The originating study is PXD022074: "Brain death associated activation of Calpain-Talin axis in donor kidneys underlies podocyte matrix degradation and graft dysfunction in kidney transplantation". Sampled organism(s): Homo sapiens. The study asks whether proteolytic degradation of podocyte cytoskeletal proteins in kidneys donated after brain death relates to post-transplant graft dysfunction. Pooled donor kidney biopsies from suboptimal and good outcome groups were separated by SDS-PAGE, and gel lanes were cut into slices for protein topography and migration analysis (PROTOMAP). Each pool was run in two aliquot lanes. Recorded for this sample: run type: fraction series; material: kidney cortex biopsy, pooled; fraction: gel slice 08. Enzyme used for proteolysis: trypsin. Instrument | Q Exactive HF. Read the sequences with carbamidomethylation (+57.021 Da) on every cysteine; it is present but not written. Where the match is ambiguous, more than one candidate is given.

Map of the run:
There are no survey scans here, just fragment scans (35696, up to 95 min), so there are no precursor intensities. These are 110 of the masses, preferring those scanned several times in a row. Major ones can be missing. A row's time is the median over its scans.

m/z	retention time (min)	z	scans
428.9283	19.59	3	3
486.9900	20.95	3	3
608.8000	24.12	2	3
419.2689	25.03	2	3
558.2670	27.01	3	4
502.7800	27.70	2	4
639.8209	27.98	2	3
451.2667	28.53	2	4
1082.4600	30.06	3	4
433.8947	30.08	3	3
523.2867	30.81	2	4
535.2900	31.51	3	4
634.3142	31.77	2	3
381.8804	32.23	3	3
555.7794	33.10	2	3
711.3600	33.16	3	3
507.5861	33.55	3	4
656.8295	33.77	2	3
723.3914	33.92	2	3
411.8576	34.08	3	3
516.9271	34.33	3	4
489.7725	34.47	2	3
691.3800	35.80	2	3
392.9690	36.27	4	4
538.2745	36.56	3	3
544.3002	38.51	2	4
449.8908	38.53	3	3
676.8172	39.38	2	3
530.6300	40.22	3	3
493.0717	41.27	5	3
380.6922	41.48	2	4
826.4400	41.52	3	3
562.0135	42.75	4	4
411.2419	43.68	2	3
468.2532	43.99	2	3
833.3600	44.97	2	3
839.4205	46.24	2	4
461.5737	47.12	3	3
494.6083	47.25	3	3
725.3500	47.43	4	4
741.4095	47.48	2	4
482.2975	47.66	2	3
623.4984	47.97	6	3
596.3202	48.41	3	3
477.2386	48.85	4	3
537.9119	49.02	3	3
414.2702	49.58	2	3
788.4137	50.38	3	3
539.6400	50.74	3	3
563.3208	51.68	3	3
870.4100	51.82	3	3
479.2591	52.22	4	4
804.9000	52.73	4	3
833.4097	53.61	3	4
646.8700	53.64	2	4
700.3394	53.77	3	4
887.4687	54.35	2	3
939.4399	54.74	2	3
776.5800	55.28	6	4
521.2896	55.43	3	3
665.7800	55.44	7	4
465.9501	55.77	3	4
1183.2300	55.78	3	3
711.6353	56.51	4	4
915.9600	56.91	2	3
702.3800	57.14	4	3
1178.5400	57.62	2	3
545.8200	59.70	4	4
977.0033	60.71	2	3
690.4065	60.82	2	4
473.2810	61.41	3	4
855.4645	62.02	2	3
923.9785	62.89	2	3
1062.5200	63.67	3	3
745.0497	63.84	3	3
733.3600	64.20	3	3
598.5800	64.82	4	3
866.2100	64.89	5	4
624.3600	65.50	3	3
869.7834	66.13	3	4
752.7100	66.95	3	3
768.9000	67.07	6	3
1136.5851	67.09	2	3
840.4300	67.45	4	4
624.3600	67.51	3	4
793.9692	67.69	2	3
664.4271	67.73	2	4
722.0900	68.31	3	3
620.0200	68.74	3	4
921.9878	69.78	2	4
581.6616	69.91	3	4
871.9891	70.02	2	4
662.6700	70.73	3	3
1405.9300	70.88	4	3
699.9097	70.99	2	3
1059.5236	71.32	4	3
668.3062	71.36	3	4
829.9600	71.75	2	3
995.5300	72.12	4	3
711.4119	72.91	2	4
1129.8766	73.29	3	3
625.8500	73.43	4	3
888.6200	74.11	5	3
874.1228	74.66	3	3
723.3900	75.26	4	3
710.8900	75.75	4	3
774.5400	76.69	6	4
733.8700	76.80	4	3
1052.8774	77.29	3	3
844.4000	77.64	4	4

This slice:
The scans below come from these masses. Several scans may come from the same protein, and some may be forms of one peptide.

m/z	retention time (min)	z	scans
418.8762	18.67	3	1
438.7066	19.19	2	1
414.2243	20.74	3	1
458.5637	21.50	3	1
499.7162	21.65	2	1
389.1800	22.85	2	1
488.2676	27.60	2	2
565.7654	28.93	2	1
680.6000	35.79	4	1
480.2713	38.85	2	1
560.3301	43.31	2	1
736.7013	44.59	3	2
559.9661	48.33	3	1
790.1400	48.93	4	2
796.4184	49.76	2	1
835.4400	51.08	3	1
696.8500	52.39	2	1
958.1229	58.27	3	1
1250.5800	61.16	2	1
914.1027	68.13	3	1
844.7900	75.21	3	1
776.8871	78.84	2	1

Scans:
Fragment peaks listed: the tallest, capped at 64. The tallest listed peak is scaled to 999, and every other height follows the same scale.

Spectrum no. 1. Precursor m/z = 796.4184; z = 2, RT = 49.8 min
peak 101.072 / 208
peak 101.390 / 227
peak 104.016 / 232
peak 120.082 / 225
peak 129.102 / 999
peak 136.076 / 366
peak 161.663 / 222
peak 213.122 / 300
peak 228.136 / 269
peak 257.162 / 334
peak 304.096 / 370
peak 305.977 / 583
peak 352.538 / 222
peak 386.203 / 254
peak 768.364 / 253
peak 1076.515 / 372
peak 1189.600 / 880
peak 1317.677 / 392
Likeliest peptide: GMDFIGRDALLQQK - highly likely
Interpreted peaks: 304.10 is b3 +GMD | 1076.52 is b10 | 1189.60 is b11 +L | 1317.68 is b12 +Q | 129.10 is y1-H2O | 257.16 is y2-H2O | 386.20 is y3-NH3 | 101.07 is Imm-Q | 120.08 is Imm-F

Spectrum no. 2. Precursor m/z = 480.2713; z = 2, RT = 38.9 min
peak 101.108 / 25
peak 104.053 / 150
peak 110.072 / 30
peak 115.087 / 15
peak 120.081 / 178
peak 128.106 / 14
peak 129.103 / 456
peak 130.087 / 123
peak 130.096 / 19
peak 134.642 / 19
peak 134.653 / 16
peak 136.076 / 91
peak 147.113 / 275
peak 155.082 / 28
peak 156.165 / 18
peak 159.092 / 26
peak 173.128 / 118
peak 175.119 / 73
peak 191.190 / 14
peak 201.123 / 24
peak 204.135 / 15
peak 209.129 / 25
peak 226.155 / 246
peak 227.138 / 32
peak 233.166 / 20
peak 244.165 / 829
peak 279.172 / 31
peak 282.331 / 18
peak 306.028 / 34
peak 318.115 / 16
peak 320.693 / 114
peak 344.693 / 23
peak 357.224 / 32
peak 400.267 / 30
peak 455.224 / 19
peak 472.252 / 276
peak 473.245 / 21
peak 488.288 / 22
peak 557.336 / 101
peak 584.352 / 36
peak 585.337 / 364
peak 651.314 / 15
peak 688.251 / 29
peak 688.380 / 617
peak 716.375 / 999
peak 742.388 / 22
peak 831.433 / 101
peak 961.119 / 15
Likeliest peptide: SIRDLMPK - about even / TVRDLMPK - about even
Another sequence also explains some of the peaks.
Interpreted peaks (best match): 147.11 is y1 +K | 244.17 is y2 +P | 488.29 is y4 +LM | 201.12 is b2 +SI | 357.22 is b3 +R | 472.25 is b4 +D | 585.34 is b5 +L | 716.38 is b6 +M | 129.10 is y1-H2O | 130.09 is y1-NH3 | 226.16 is y2-H2O | 227.14 is y2-NH3 | 742.39 is y6-NH3 | 455.22 is b4-NH3 | 173.13 is a2 | 557.34 is a5 | 688.38 is a6 | 101.11 is Imm-K | 104.05 is Imm-M

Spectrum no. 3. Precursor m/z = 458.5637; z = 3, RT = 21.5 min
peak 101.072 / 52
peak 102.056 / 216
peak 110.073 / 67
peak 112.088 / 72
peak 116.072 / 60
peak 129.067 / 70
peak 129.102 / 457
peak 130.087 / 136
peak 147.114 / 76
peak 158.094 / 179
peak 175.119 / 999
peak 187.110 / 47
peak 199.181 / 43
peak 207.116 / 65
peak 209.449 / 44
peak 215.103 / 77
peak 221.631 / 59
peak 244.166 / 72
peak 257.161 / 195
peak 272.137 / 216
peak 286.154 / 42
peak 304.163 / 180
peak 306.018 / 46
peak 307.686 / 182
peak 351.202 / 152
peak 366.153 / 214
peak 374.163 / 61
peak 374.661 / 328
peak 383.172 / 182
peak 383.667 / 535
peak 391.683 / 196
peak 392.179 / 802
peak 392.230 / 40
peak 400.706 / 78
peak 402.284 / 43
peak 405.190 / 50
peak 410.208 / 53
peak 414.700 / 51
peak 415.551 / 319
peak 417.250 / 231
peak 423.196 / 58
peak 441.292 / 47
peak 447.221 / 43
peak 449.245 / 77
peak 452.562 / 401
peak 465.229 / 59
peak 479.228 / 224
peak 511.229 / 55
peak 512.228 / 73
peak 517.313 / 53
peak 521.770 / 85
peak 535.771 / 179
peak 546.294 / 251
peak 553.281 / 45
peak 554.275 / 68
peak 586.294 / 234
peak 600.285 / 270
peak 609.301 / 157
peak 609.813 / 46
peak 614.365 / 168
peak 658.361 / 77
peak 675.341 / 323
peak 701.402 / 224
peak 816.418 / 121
Likeliest peptide: ERREQEELER - almost certain
Interpreted peaks: 175.12 is y1 +R | 304.16 is y2 +E | 417.25 is y3 +L | 546.29 is y4 +E | 675.34 is y5 +E | 415.55 is y9+++ | 286.15 is b2 +ER | 221.63 is b3++ +R | 414.70 is b6++ +EQE | 479.23 is b7++ +E | 535.77 is b8++ +L | 600.29 is b9++ +E | 158.09 is y1-NH3 | 553.28 is b4-H2O | 554.28 is b4-NH3 | 102.06 is a1 | 452.56 is precursor-H2O+++ | 101.07 is Imm-Q | 112.09 is Imm-R-NH3

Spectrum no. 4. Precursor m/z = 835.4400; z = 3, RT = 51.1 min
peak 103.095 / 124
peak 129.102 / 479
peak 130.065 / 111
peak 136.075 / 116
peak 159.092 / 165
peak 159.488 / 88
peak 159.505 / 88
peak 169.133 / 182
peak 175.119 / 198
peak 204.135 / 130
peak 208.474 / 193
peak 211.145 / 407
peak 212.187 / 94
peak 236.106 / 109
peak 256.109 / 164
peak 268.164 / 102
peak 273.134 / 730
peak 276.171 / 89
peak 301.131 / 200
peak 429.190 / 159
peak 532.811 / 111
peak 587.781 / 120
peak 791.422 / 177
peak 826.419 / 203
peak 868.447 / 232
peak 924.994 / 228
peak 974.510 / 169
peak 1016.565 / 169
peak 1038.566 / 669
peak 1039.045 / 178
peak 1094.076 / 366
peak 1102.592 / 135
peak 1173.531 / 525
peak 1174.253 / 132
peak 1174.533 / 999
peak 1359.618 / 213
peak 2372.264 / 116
Likeliest peptide: NWQGGILSGGFEKNPKPIFTEGK - highly likely
Interpreted peaks: 204.14 is y2 +GK | 791.42 is y7 | 1016.57 is y9 +PK | 868.45 is y16++ | 924.99 is y17++ +L | 1038.57 is y20++ +GGI | 1102.59 is y21++ +Q | 301.13 is b2 +NW | 429.19 is b3 +Q | 129.10 is y1-H2O | 1094.08 is y21-NH3++ | 2372.26 is y22-H2O | 273.13 is a2 | 211.15 is internal-PI | 159.09 is Imm-W

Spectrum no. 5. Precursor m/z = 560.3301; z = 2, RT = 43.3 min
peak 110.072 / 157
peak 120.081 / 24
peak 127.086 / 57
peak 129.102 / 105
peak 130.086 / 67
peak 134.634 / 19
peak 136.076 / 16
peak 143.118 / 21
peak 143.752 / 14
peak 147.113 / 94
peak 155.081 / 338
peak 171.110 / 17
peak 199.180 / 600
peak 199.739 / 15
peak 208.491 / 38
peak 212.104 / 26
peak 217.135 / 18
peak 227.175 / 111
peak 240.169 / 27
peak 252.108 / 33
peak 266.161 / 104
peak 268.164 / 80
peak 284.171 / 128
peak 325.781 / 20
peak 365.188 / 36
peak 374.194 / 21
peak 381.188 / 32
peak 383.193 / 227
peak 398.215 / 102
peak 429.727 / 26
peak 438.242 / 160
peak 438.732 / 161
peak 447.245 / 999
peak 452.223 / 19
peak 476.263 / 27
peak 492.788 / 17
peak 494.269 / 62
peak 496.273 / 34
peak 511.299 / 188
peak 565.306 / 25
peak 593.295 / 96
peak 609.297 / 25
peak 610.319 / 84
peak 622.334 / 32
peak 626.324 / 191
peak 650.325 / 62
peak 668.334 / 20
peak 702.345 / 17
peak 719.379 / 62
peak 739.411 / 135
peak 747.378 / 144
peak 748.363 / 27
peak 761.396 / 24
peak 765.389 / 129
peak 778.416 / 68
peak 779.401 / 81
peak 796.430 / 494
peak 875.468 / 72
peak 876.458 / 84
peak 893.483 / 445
Likeliest peptide: LLPGLDLNHK - almost certain
Interpreted peaks: 147.11 is y1 +K | 284.17 is y2 +H | 398.22 is y3 +N | 511.30 is y4 +L | 626.32 is y5 +D | 739.41 is y6 +L | 796.43 is y7 +G | 893.48 is y8 +P | 447.25 is y8++ | 227.18 is b2 +LL | 129.10 is y1-H2O | 130.09 is y1-NH3 | 266.16 is y2-H2O | 381.19 is y3-NH3 | 494.27 is y4-NH3 | 609.30 is y5-NH3 | 778.42 is y7-H2O | 779.40 is y7-NH3 | 875.47 is y8-H2O | 876.46 is y8-NH3 | 438.24 is y8-H2O++ | 438.73 is y8-NH3++ | 199.18 is a2 | 127.09 is internal-PG-CO | 155.08 is internal-PG | 252.11 is internal-NH | 268.16 is internal-LPG | 383.19 is internal-PGLD | 496.27 is internal-PGLDL | 610.32 is internal-PGLDLN | 110.07 is Imm-H

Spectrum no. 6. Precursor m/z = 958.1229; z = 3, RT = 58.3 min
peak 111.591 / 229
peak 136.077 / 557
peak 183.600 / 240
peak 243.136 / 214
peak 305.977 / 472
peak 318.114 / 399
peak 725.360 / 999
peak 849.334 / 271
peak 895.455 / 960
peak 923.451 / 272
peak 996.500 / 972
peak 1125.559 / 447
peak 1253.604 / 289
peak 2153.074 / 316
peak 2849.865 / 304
Likeliest peptide: MADYSNKLYYQLEQETGIQTGYTR - highly likely
Interpreted peaks: 725.36 is y6 | 895.46 is y8 +GI | 996.50 is y9 +T | 1125.56 is y10 +E | 1253.60 is y11 +Q | 318.11 is b3 +MAD | 136.08 is Imm-Y

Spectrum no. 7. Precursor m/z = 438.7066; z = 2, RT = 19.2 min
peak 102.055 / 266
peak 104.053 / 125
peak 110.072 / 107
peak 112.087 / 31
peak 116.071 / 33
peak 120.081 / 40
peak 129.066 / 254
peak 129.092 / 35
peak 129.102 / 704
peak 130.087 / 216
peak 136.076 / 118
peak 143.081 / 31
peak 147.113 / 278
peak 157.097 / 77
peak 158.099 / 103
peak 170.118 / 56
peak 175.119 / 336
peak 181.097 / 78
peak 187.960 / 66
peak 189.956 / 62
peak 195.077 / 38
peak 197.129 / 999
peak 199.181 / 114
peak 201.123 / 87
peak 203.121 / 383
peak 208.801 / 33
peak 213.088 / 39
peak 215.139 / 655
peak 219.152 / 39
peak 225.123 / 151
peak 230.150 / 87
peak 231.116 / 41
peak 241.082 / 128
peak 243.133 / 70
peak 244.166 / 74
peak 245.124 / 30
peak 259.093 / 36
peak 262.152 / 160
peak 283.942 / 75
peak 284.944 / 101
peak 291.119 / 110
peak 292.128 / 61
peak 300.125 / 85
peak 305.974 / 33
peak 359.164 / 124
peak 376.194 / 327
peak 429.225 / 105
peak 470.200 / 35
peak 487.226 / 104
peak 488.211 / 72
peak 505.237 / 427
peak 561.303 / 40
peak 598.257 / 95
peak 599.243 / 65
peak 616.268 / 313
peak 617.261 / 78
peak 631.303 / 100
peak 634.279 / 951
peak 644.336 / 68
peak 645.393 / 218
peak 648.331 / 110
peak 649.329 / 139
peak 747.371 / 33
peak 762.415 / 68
Likeliest peptide: EIEENSR - almost certain
Interpreted peaks: 175.12 is y1 +R | 262.15 is y2 +S | 376.19 is y3 +N | 505.24 is y4 +E | 634.28 is y5 +E | 747.37 is y6 +I | 243.13 is b2 +EI | 245.12 is y2-NH3 | 359.16 is y3-NH3 | 487.23 is y4-H2O | 488.21 is y4-NH3 | 616.27 is y5-H2O | 225.12 is b2-H2O | 102.06 is a1 | 215.14 is a2 | 241.08 is internal-EE-H2O | 259.09 is internal-EE | 112.09 is Imm-R-NH3

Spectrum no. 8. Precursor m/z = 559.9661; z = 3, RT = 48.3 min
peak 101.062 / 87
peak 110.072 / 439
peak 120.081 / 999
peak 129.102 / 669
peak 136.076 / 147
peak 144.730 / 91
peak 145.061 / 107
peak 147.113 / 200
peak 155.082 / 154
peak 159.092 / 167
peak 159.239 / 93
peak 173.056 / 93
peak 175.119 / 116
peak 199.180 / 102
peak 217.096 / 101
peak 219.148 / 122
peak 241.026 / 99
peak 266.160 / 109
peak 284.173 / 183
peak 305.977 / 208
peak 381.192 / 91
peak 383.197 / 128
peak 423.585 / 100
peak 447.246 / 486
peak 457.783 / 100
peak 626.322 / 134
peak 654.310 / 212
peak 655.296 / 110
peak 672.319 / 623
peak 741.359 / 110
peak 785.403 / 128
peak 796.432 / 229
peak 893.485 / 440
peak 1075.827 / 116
Relative to scan 5, this peptide measures about 558.23 Da heavier. The peaks in common include scan 5's y1, y2, y5, y7, y8 and y8++. Moved by the same mass: that scan's b2 to 785.40 (b7 here).
Likeliest peptide: N[+0.9840]GEEKLLPGLDLNHK - almost certain
Interpreted peaks: 147.11 is y1 +K | 284.17 is y2 +H | 626.32 is y5 +DLN | 796.43 is y7 +GL | 893.49 is y8 +P | 447.25 is y8++ | 173.06 is b2 +N[+0.9840]G | 672.32 is b6 | 785.40 is b7 +L | 129.10 is y1-H2O | 266.16 is y2-H2O | 381.19 is y3-NH3 | 654.31 is b6-H2O | 655.30 is b6-NH3 | 145.06 is a2 | 155.08 is internal-PG | 110.07 is Imm-H

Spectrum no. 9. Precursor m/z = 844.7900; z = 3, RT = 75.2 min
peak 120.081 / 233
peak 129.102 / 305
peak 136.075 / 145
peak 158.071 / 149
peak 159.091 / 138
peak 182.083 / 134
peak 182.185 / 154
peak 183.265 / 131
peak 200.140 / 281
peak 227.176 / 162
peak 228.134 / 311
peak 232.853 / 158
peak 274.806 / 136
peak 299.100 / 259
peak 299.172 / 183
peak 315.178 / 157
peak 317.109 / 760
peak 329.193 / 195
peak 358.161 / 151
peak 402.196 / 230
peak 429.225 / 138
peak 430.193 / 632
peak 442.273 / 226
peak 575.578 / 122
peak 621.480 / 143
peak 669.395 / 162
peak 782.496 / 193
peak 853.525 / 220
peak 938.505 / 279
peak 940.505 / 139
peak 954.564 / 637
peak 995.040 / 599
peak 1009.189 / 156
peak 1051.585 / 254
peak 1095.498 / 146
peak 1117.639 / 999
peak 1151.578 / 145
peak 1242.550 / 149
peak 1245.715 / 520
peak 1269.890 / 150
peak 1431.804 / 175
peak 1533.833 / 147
Likeliest peptide: DSNLLLEDVTWKYTALNLIGPR via the M+1 peak - almost certain
Interpreted peaks: 329.19 is y3 +GPR | 442.27 is y4 +I | 669.40 is y6 +NL | 782.50 is y7 +L | 853.53 is y8 +A | 954.56 is y9 +T | 1117.64 is y10 +Y | 1245.72 is y11 +K | 1431.80 is y12 +W | 938.51 is y16++ | 995.04 is y17++ +L | 1051.59 is y18++ +L | 317.11 is b3 +DSN | 430.19 is b4 +L | 299.10 is b3-H2O | 402.20 is a4 | 200.14 is internal-NL-CO | 227.18 is internal-LL | 228.13 is internal-NL | 299.17 is internal-ALN | 358.16 is internal-LED | 136.08 is Imm-Y | 159.09 is Imm-W

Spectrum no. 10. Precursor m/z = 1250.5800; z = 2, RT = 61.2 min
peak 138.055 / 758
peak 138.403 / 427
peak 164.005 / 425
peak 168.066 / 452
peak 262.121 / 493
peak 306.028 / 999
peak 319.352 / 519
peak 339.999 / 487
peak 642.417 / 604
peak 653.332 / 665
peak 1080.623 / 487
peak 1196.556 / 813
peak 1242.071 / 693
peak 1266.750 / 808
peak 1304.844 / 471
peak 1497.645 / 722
Likeliest peptide: NFNKDGDLVDWWTQQSASNFK - about even
Interpreted peaks: 653.33 is y6 | 1196.56 is y10 | 262.12 is b2 +NF | 1242.07 is precursor-NH3++

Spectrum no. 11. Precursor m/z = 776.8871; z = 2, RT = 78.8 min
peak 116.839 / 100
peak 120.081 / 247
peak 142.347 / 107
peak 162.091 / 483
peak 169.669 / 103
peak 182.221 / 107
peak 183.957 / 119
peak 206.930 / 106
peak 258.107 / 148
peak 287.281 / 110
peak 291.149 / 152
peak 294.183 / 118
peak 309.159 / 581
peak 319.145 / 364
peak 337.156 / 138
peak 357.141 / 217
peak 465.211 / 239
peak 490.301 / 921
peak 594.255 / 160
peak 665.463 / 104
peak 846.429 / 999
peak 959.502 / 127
Likeliest peptide: [+42.0106]-FFQELPGSDPVFK - highly likely
Interpreted peaks: 294.18 is y2 +FK | 490.30 is y4 +PV | 846.43 is y8 | 959.50 is y9 +L | 337.16 is b2 +[+42.0106]-FF | 465.21 is b3 +Q | 594.26 is b4 +E | 319.15 is b2-H2O | 162.09 is a1 | 309.16 is a2 | 258.11 is internal-QE | 357.14 is internal-PGSD | 120.08 is Imm-F

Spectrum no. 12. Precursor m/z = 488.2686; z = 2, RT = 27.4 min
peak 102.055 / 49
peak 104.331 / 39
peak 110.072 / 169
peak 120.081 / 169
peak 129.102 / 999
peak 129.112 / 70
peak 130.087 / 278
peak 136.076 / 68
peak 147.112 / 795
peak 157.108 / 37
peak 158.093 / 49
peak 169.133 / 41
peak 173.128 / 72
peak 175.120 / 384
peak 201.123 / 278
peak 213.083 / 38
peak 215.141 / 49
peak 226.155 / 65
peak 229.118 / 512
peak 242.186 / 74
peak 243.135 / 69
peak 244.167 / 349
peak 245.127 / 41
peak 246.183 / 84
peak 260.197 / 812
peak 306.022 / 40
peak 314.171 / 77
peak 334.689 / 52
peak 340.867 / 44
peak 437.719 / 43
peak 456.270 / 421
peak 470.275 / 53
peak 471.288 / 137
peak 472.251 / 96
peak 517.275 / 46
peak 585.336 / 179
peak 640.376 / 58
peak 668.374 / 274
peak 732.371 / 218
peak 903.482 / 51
Likeliest peptide: TVRDLM[+15.9949]PK - more likely than not / SIRDLM[+15.9949]PK - less likely
Another sequence also explains some of the peaks.
Interpreted peaks (best match): 147.11 is y1 +K | 244.17 is y2 +P | 201.12 is b2 +TV | 472.25 is b4 +RD | 585.34 is b5 +L | 732.37 is b6 +M[+15.9949] | 129.10 is y1-H2O | 130.09 is y1-NH3 | 226.16 is y2-H2O | 668.37 is b6-CH4SO | 173.13 is a2 | 456.27 is precursor-CH4SO++ | 129.11 is Imm-R

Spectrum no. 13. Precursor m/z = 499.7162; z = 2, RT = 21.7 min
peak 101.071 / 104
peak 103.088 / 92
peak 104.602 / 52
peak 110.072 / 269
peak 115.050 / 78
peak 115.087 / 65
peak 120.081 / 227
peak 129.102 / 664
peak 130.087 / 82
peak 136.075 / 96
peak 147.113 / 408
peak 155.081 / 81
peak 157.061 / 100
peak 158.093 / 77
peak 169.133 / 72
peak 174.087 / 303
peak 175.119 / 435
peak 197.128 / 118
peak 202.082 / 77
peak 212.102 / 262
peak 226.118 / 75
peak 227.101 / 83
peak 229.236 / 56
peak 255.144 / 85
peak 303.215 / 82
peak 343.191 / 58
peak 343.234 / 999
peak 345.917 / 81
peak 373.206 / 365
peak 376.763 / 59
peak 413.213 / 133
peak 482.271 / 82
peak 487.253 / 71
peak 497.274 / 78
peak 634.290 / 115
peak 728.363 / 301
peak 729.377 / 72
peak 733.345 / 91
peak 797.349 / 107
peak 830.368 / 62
Likeliest peptide: NSYM[+15.9949]NPEK - almost certain
Interpreted peaks: 147.11 is y1 +K | 373.21 is y3 +PE | 487.25 is y4 +N | 634.29 is y5 +M[+15.9949] | 797.35 is y6 +Y | 202.08 is b2 +NS | 129.10 is y1-H2O | 130.09 is y1-NH3 | 174.09 is a2 | 136.08 is Imm-Y

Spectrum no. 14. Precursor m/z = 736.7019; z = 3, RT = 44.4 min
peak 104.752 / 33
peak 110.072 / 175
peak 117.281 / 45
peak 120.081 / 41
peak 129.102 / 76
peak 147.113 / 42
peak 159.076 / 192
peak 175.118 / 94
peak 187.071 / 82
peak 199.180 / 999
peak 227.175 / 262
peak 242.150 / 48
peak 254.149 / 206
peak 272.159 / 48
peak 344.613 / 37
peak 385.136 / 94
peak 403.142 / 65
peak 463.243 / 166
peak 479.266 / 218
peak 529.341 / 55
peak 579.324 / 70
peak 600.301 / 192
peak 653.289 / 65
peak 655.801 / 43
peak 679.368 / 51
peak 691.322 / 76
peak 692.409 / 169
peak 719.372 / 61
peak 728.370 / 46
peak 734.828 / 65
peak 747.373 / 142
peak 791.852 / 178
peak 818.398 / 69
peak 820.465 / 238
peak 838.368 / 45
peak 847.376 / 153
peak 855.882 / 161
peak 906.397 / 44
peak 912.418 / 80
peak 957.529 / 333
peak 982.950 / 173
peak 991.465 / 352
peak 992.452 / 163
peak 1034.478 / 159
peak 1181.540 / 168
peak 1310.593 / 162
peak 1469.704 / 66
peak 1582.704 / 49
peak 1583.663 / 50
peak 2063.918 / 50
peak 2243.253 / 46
Likeliest peptide: IIGTLQNSAEFSEAFHCRK - almost certain
Interpreted peaks: 147.11 is y1 +K | 463.24 is y3 +CR | 600.30 is y4 +H | 747.37 is y5 +F | 818.40 is y6 +A | 1034.48 is y8 +SE | 1181.54 is y9 +F | 1310.59 is y10 +E | 655.80 is y10++ | 691.32 is y11++ +A | 734.83 is y12++ +S | 1582.70 is y13 +N | 791.85 is y13++ | 855.88 is y14++ +Q | 912.42 is y15++ +L | 991.47 is y17++ +GT | 227.18 is b2 +II | 129.10 is y1-H2O | 847.38 is y14-NH3++ | 982.95 is y17-NH3++ | 199.18 is a2 | 159.08 is internal-GT | 242.15 is internal-LQ | 254.15 is internal-IGT-H2O | 272.16 is internal-IGT | 110.07 is Imm-H | 120.08 is Imm-F
Another precursor seems to contribute: DAESIHQYLLQR, 2+, precursor 736.88. Ions: 175.12 is y1 | 187.07 is b2 | 403.14 is b4 | 529.34 is y4 | 653.29 is b6 | 692.41 is y5 | 820.47 is y6 | 957.53 is y7

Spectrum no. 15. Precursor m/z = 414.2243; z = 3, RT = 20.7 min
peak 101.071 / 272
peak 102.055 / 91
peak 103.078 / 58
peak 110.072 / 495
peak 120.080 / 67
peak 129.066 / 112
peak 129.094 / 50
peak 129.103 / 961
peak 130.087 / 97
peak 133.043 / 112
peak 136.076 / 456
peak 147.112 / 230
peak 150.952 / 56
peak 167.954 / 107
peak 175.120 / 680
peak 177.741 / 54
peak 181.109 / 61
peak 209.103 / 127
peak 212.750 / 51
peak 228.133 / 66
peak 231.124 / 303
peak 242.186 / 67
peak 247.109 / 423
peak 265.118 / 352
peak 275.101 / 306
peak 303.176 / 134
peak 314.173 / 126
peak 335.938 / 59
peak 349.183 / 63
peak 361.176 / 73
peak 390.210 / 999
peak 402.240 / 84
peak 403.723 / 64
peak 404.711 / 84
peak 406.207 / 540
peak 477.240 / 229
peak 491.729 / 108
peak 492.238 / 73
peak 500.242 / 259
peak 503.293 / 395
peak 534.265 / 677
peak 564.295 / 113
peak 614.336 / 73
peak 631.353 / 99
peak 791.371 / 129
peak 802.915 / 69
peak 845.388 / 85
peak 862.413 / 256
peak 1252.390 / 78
Likeliest peptide: IKHACQLSQR - almost certain
Interpreted peaks: 175.12 is y1 +R | 303.18 is y2 +Q | 390.21 is y3 +S | 503.29 is y4 +L | 631.35 is y5 +Q | 791.37 is y6 +C | 862.41 is y7 +A | 500.24 is y8++ +H | 564.30 is y9++ +K | 242.19 is b2 +IK | 614.34 is y5-NH3 | 845.39 is y7-NH3 | 491.73 is y8-NH3++ | 361.18 is b6-NH3++ | 101.07 is Imm-Q | 110.07 is Imm-H | 133.04 is Imm-C(cam)
Another precursor seems to contribute: EYGAGSSR, 2+, precursor 413.69. Ions: 349.18 is y3 | 406.21 is y4 | 477.24 is y5 | 534.27 is y6

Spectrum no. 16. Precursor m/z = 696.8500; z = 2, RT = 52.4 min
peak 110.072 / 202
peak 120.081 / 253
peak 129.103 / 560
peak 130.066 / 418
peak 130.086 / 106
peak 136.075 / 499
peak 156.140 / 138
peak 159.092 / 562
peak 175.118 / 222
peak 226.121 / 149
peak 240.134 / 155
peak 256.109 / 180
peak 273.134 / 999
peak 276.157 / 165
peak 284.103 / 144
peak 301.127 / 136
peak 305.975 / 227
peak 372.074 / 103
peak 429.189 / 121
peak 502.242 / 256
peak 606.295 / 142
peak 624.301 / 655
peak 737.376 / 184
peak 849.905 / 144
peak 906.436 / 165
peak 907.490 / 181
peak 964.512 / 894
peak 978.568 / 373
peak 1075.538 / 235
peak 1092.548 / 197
Likeliest peptide: NWQGGILSGGFEK - almost certain
Interpreted peaks: 276.16 is y2 +EK | 624.30 is y6 | 737.38 is y7 +L | 907.49 is y9 +GI | 964.51 is y10 +G | 301.13 is b2 +NW | 429.19 is b3 +Q | 129.10 is y1-H2O | 130.09 is y1-NH3 | 606.30 is y6-H2O | 1075.54 is y11-NH3 | 284.10 is b2-NH3 | 273.13 is a2 | 120.08 is Imm-F | 159.09 is Imm-W

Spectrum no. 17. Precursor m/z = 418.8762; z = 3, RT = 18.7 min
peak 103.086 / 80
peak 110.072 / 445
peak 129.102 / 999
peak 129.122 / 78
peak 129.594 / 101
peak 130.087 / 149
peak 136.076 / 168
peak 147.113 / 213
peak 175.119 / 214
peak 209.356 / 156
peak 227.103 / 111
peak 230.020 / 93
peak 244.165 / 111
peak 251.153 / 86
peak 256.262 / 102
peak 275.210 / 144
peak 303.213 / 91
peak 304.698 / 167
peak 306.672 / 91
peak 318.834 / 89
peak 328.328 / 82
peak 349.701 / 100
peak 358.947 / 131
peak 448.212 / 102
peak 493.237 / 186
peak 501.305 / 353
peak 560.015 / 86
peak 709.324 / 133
Likeliest peptide: KNSYM[+15.9949]NPEKK - highly likely
Interpreted peaks: 147.11 is y1 +K | 275.21 is y2 +K | 501.31 is y4 +PE | 251.15 is y4++ | 493.24 is b4 | 129.10 is y1-H2O | 130.09 is y1-NH3 | 129.59 is y2-NH3++ | 136.08 is Imm-Y

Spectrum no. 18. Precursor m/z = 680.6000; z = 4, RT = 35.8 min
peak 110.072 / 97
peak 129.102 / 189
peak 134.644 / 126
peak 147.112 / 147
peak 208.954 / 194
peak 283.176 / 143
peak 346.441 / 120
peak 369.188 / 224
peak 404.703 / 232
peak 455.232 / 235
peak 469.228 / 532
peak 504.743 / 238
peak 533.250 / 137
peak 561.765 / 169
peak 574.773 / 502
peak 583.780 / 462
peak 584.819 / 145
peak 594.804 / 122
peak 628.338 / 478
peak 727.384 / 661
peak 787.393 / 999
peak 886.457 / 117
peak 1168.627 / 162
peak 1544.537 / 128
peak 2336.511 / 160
Likeliest peptide: HRELSGGAEAGTVPTSPGKVPEDSLAR via the M+1 peak - highly likely
Interpreted peaks: 787.39 is y7 | 886.46 is y8 +V | 1168.63 is y11 +PGK | 584.82 is y11++ | 628.34 is y12++ +S | 727.38 is y14++ +PT | 369.19 is b7++ | 404.70 is b8++ +A | 469.23 is b9++ +E | 504.74 is b10++ +A | 533.25 is b11++ +G | 583.78 is b12++ +T | 574.77 is b12-H2O++ | 283.18 is internal-PGK | 110.07 is Imm-H

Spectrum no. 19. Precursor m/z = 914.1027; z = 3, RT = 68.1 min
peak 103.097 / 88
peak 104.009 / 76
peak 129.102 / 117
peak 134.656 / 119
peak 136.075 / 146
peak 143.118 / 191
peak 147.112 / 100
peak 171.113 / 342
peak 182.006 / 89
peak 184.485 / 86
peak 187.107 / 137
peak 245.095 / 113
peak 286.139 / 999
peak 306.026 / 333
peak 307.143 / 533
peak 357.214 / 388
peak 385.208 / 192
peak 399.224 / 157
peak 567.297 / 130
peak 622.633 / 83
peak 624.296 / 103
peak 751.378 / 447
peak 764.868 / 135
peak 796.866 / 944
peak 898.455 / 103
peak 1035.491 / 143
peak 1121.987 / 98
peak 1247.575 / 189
Likeliest peptide: AVDVLSELSYAPM[+15.9949]TPDHFPSLFCK - highly likely
Interpreted peaks: 147.11 is y1 +K | 307.14 is y2 +C | 567.30 is y4 +LF | 751.38 is y6 +PS | 898.46 is y7 +F | 1247.58 is y10 +PDH | 624.30 is y10++ | 796.87 is y13++ +PM[+15.9949]T | 171.11 is b2 +AV | 286.14 is b3 +D | 385.21 is b4 +V | 129.10 is y1-H2O | 764.87 is y13-CH4SO++ | 143.12 is a2 | 357.21 is a4 | 245.10 is internal-PM[+15.9949] | 136.08 is Imm-Y

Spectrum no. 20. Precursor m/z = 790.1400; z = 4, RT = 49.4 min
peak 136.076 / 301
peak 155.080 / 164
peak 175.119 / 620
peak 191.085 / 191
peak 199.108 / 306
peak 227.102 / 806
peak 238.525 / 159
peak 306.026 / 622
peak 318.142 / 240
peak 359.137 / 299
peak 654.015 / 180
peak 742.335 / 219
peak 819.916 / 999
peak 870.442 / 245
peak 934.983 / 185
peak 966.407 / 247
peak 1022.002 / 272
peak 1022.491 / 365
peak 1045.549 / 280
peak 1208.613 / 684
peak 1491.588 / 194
Likeliest peptide: MSSAISPTPEISSETPGYIYSSNFHAVKR via the M+1 peak - highly likely
Interpreted peaks: 175.12 is y1 +R | 1045.55 is y9 | 1208.61 is y10 +Y | 819.92 is y14++ | 870.44 is y15++ +T | 934.98 is y16++ +E | 1022.00 is y18++ +SS | 359.14 is b4-H2O | 191.09 is a2 | 155.08 is internal-PG | 199.11 is internal-PT | 227.10 is internal-PE | 318.14 is internal-PGY | 136.08 is Imm-Y

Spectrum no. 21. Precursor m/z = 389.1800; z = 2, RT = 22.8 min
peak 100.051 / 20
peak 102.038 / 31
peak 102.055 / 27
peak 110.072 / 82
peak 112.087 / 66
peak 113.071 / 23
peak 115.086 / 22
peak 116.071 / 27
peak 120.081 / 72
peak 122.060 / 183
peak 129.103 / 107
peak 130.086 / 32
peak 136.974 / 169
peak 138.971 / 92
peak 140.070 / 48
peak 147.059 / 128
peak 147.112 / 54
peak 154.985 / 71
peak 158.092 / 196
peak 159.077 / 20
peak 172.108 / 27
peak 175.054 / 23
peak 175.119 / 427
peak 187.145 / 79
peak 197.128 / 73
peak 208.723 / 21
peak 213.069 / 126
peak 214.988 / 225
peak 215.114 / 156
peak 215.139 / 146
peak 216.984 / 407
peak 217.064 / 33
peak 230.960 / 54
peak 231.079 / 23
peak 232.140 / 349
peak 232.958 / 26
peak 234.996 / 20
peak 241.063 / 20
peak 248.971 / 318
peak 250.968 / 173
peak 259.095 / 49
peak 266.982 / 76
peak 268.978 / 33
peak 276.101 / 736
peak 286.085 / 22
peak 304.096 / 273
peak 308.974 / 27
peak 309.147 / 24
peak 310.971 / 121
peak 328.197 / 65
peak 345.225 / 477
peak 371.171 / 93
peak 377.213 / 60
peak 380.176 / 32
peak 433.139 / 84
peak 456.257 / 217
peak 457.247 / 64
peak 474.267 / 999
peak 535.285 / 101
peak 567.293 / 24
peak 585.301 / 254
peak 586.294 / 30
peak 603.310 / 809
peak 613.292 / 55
Likeliest peptide: unidentified

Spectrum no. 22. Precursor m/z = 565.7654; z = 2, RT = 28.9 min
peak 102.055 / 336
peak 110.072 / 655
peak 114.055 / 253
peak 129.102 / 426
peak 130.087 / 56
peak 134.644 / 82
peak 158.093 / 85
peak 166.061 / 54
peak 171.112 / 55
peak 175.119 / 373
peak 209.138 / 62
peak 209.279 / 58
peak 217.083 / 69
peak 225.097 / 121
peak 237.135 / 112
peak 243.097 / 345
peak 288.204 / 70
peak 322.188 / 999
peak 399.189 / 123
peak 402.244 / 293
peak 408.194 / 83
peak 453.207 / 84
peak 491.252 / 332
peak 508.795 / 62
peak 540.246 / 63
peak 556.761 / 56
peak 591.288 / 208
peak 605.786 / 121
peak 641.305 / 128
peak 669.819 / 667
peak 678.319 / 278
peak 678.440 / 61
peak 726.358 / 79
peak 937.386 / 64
Likeliest peptide: TDVHSPGN[+0.9840]FR - almost certain
Interpreted peaks: 175.12 is y1 +R | 322.19 is y2 +F | 591.29 is y5 +PGN[+0.9840] | 678.32 is y6 +S | 408.19 is y7++ +H | 217.08 is b2 +TD | 453.21 is b4 +VH | 540.25 is b5 +S | 158.09 is y1-NH3 | 399.19 is y7-H2O++ | 556.76 is precursor-H2O++ | 209.14 is internal-VH-CO | 225.10 is internal-HS | 237.14 is internal-VH | 110.07 is Imm-H

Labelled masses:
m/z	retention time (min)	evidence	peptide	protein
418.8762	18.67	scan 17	KNSYM[+15.9949]NPEKK	MME
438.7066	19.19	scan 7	EIEENSR	PDXDC1
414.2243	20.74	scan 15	IKHACQLSQR	PDXDC1
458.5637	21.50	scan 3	ERREQEELER	MAP7
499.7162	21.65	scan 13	NSYM[+15.9949]NPEK	MME
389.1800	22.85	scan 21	unassigned	-
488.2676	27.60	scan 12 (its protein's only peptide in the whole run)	TVRDLM[+15.9949]PK (uncertain)	DNM1, if the peptide is right (rests on one peptide)
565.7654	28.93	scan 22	TDVHSPGN[+0.9840]FR	MME
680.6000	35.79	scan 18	HRELSGGAEAGTVPTSPGKVPEDSLAR via the M+1 peak	RASA4 (or a close relative)
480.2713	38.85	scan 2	SIRDLMPK (only a guess)	-
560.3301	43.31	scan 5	LLPGLDLNHK	MME
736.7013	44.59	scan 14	IIGTLQNSAEFSEAFHCRK	MME
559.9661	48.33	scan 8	N[+0.9840]GEEKLLPGLDLNHK	MME
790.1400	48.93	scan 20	MSSAISPTPEISSETPGYIYSSNFHAVKR via the M+1 peak	a variant or close relative of SORBS1
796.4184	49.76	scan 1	GMDFIGRDALLQQK	PDPR
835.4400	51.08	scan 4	NWQGGILSGGFEKNPKPIFTEGK	PDPR
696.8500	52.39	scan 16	NWQGGILSGGFEK	PDPR
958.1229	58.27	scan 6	MADYSNKLYYQLEQETGIQTGYTR	PDPR
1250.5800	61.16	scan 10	NFNKDGDLVDWWTQQSASNFK (uncertain)	MME, if the peptide is right
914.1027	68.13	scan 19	AVDVLSELSYAPM[+15.9949]TPDHFPSLFCK	PDPR
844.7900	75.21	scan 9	DSNLLLEDVTWKYTALNLIGPR via the M+1 peak	PDPR
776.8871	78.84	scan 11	[+42.0106]-FFQELPGSDPVFK	PDXDC1 (or a close relative)

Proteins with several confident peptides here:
- Scans 1, 4, 6, 9, 16 and 19: 6 peptides of Pyruvate dehydrogenase phosphatase regulatory subunit, mitochondrial (PDPR, Q8NCN5). These scans cover residues 101-124, 295-317, 609-654 and 746-759 of its 879 residues.
- Scans 5, 8, 13, 14, 17 and 22: 6 peptides of Neprilysin (MME, P08473). These scans cover residues 669-683 and 709-746 of its 750 residues. Scan 10 may belong here too.
- Scans 7, 11 and 15: 3 peptides of Pyridoxal-dependent decarboxylase domain-containing protein 1 (PDXDC1, Q6P996). These scans cover residues 357-366, 394-406 and 598-604 of its 788 residues. 1 of the peptides could also come from a close relative.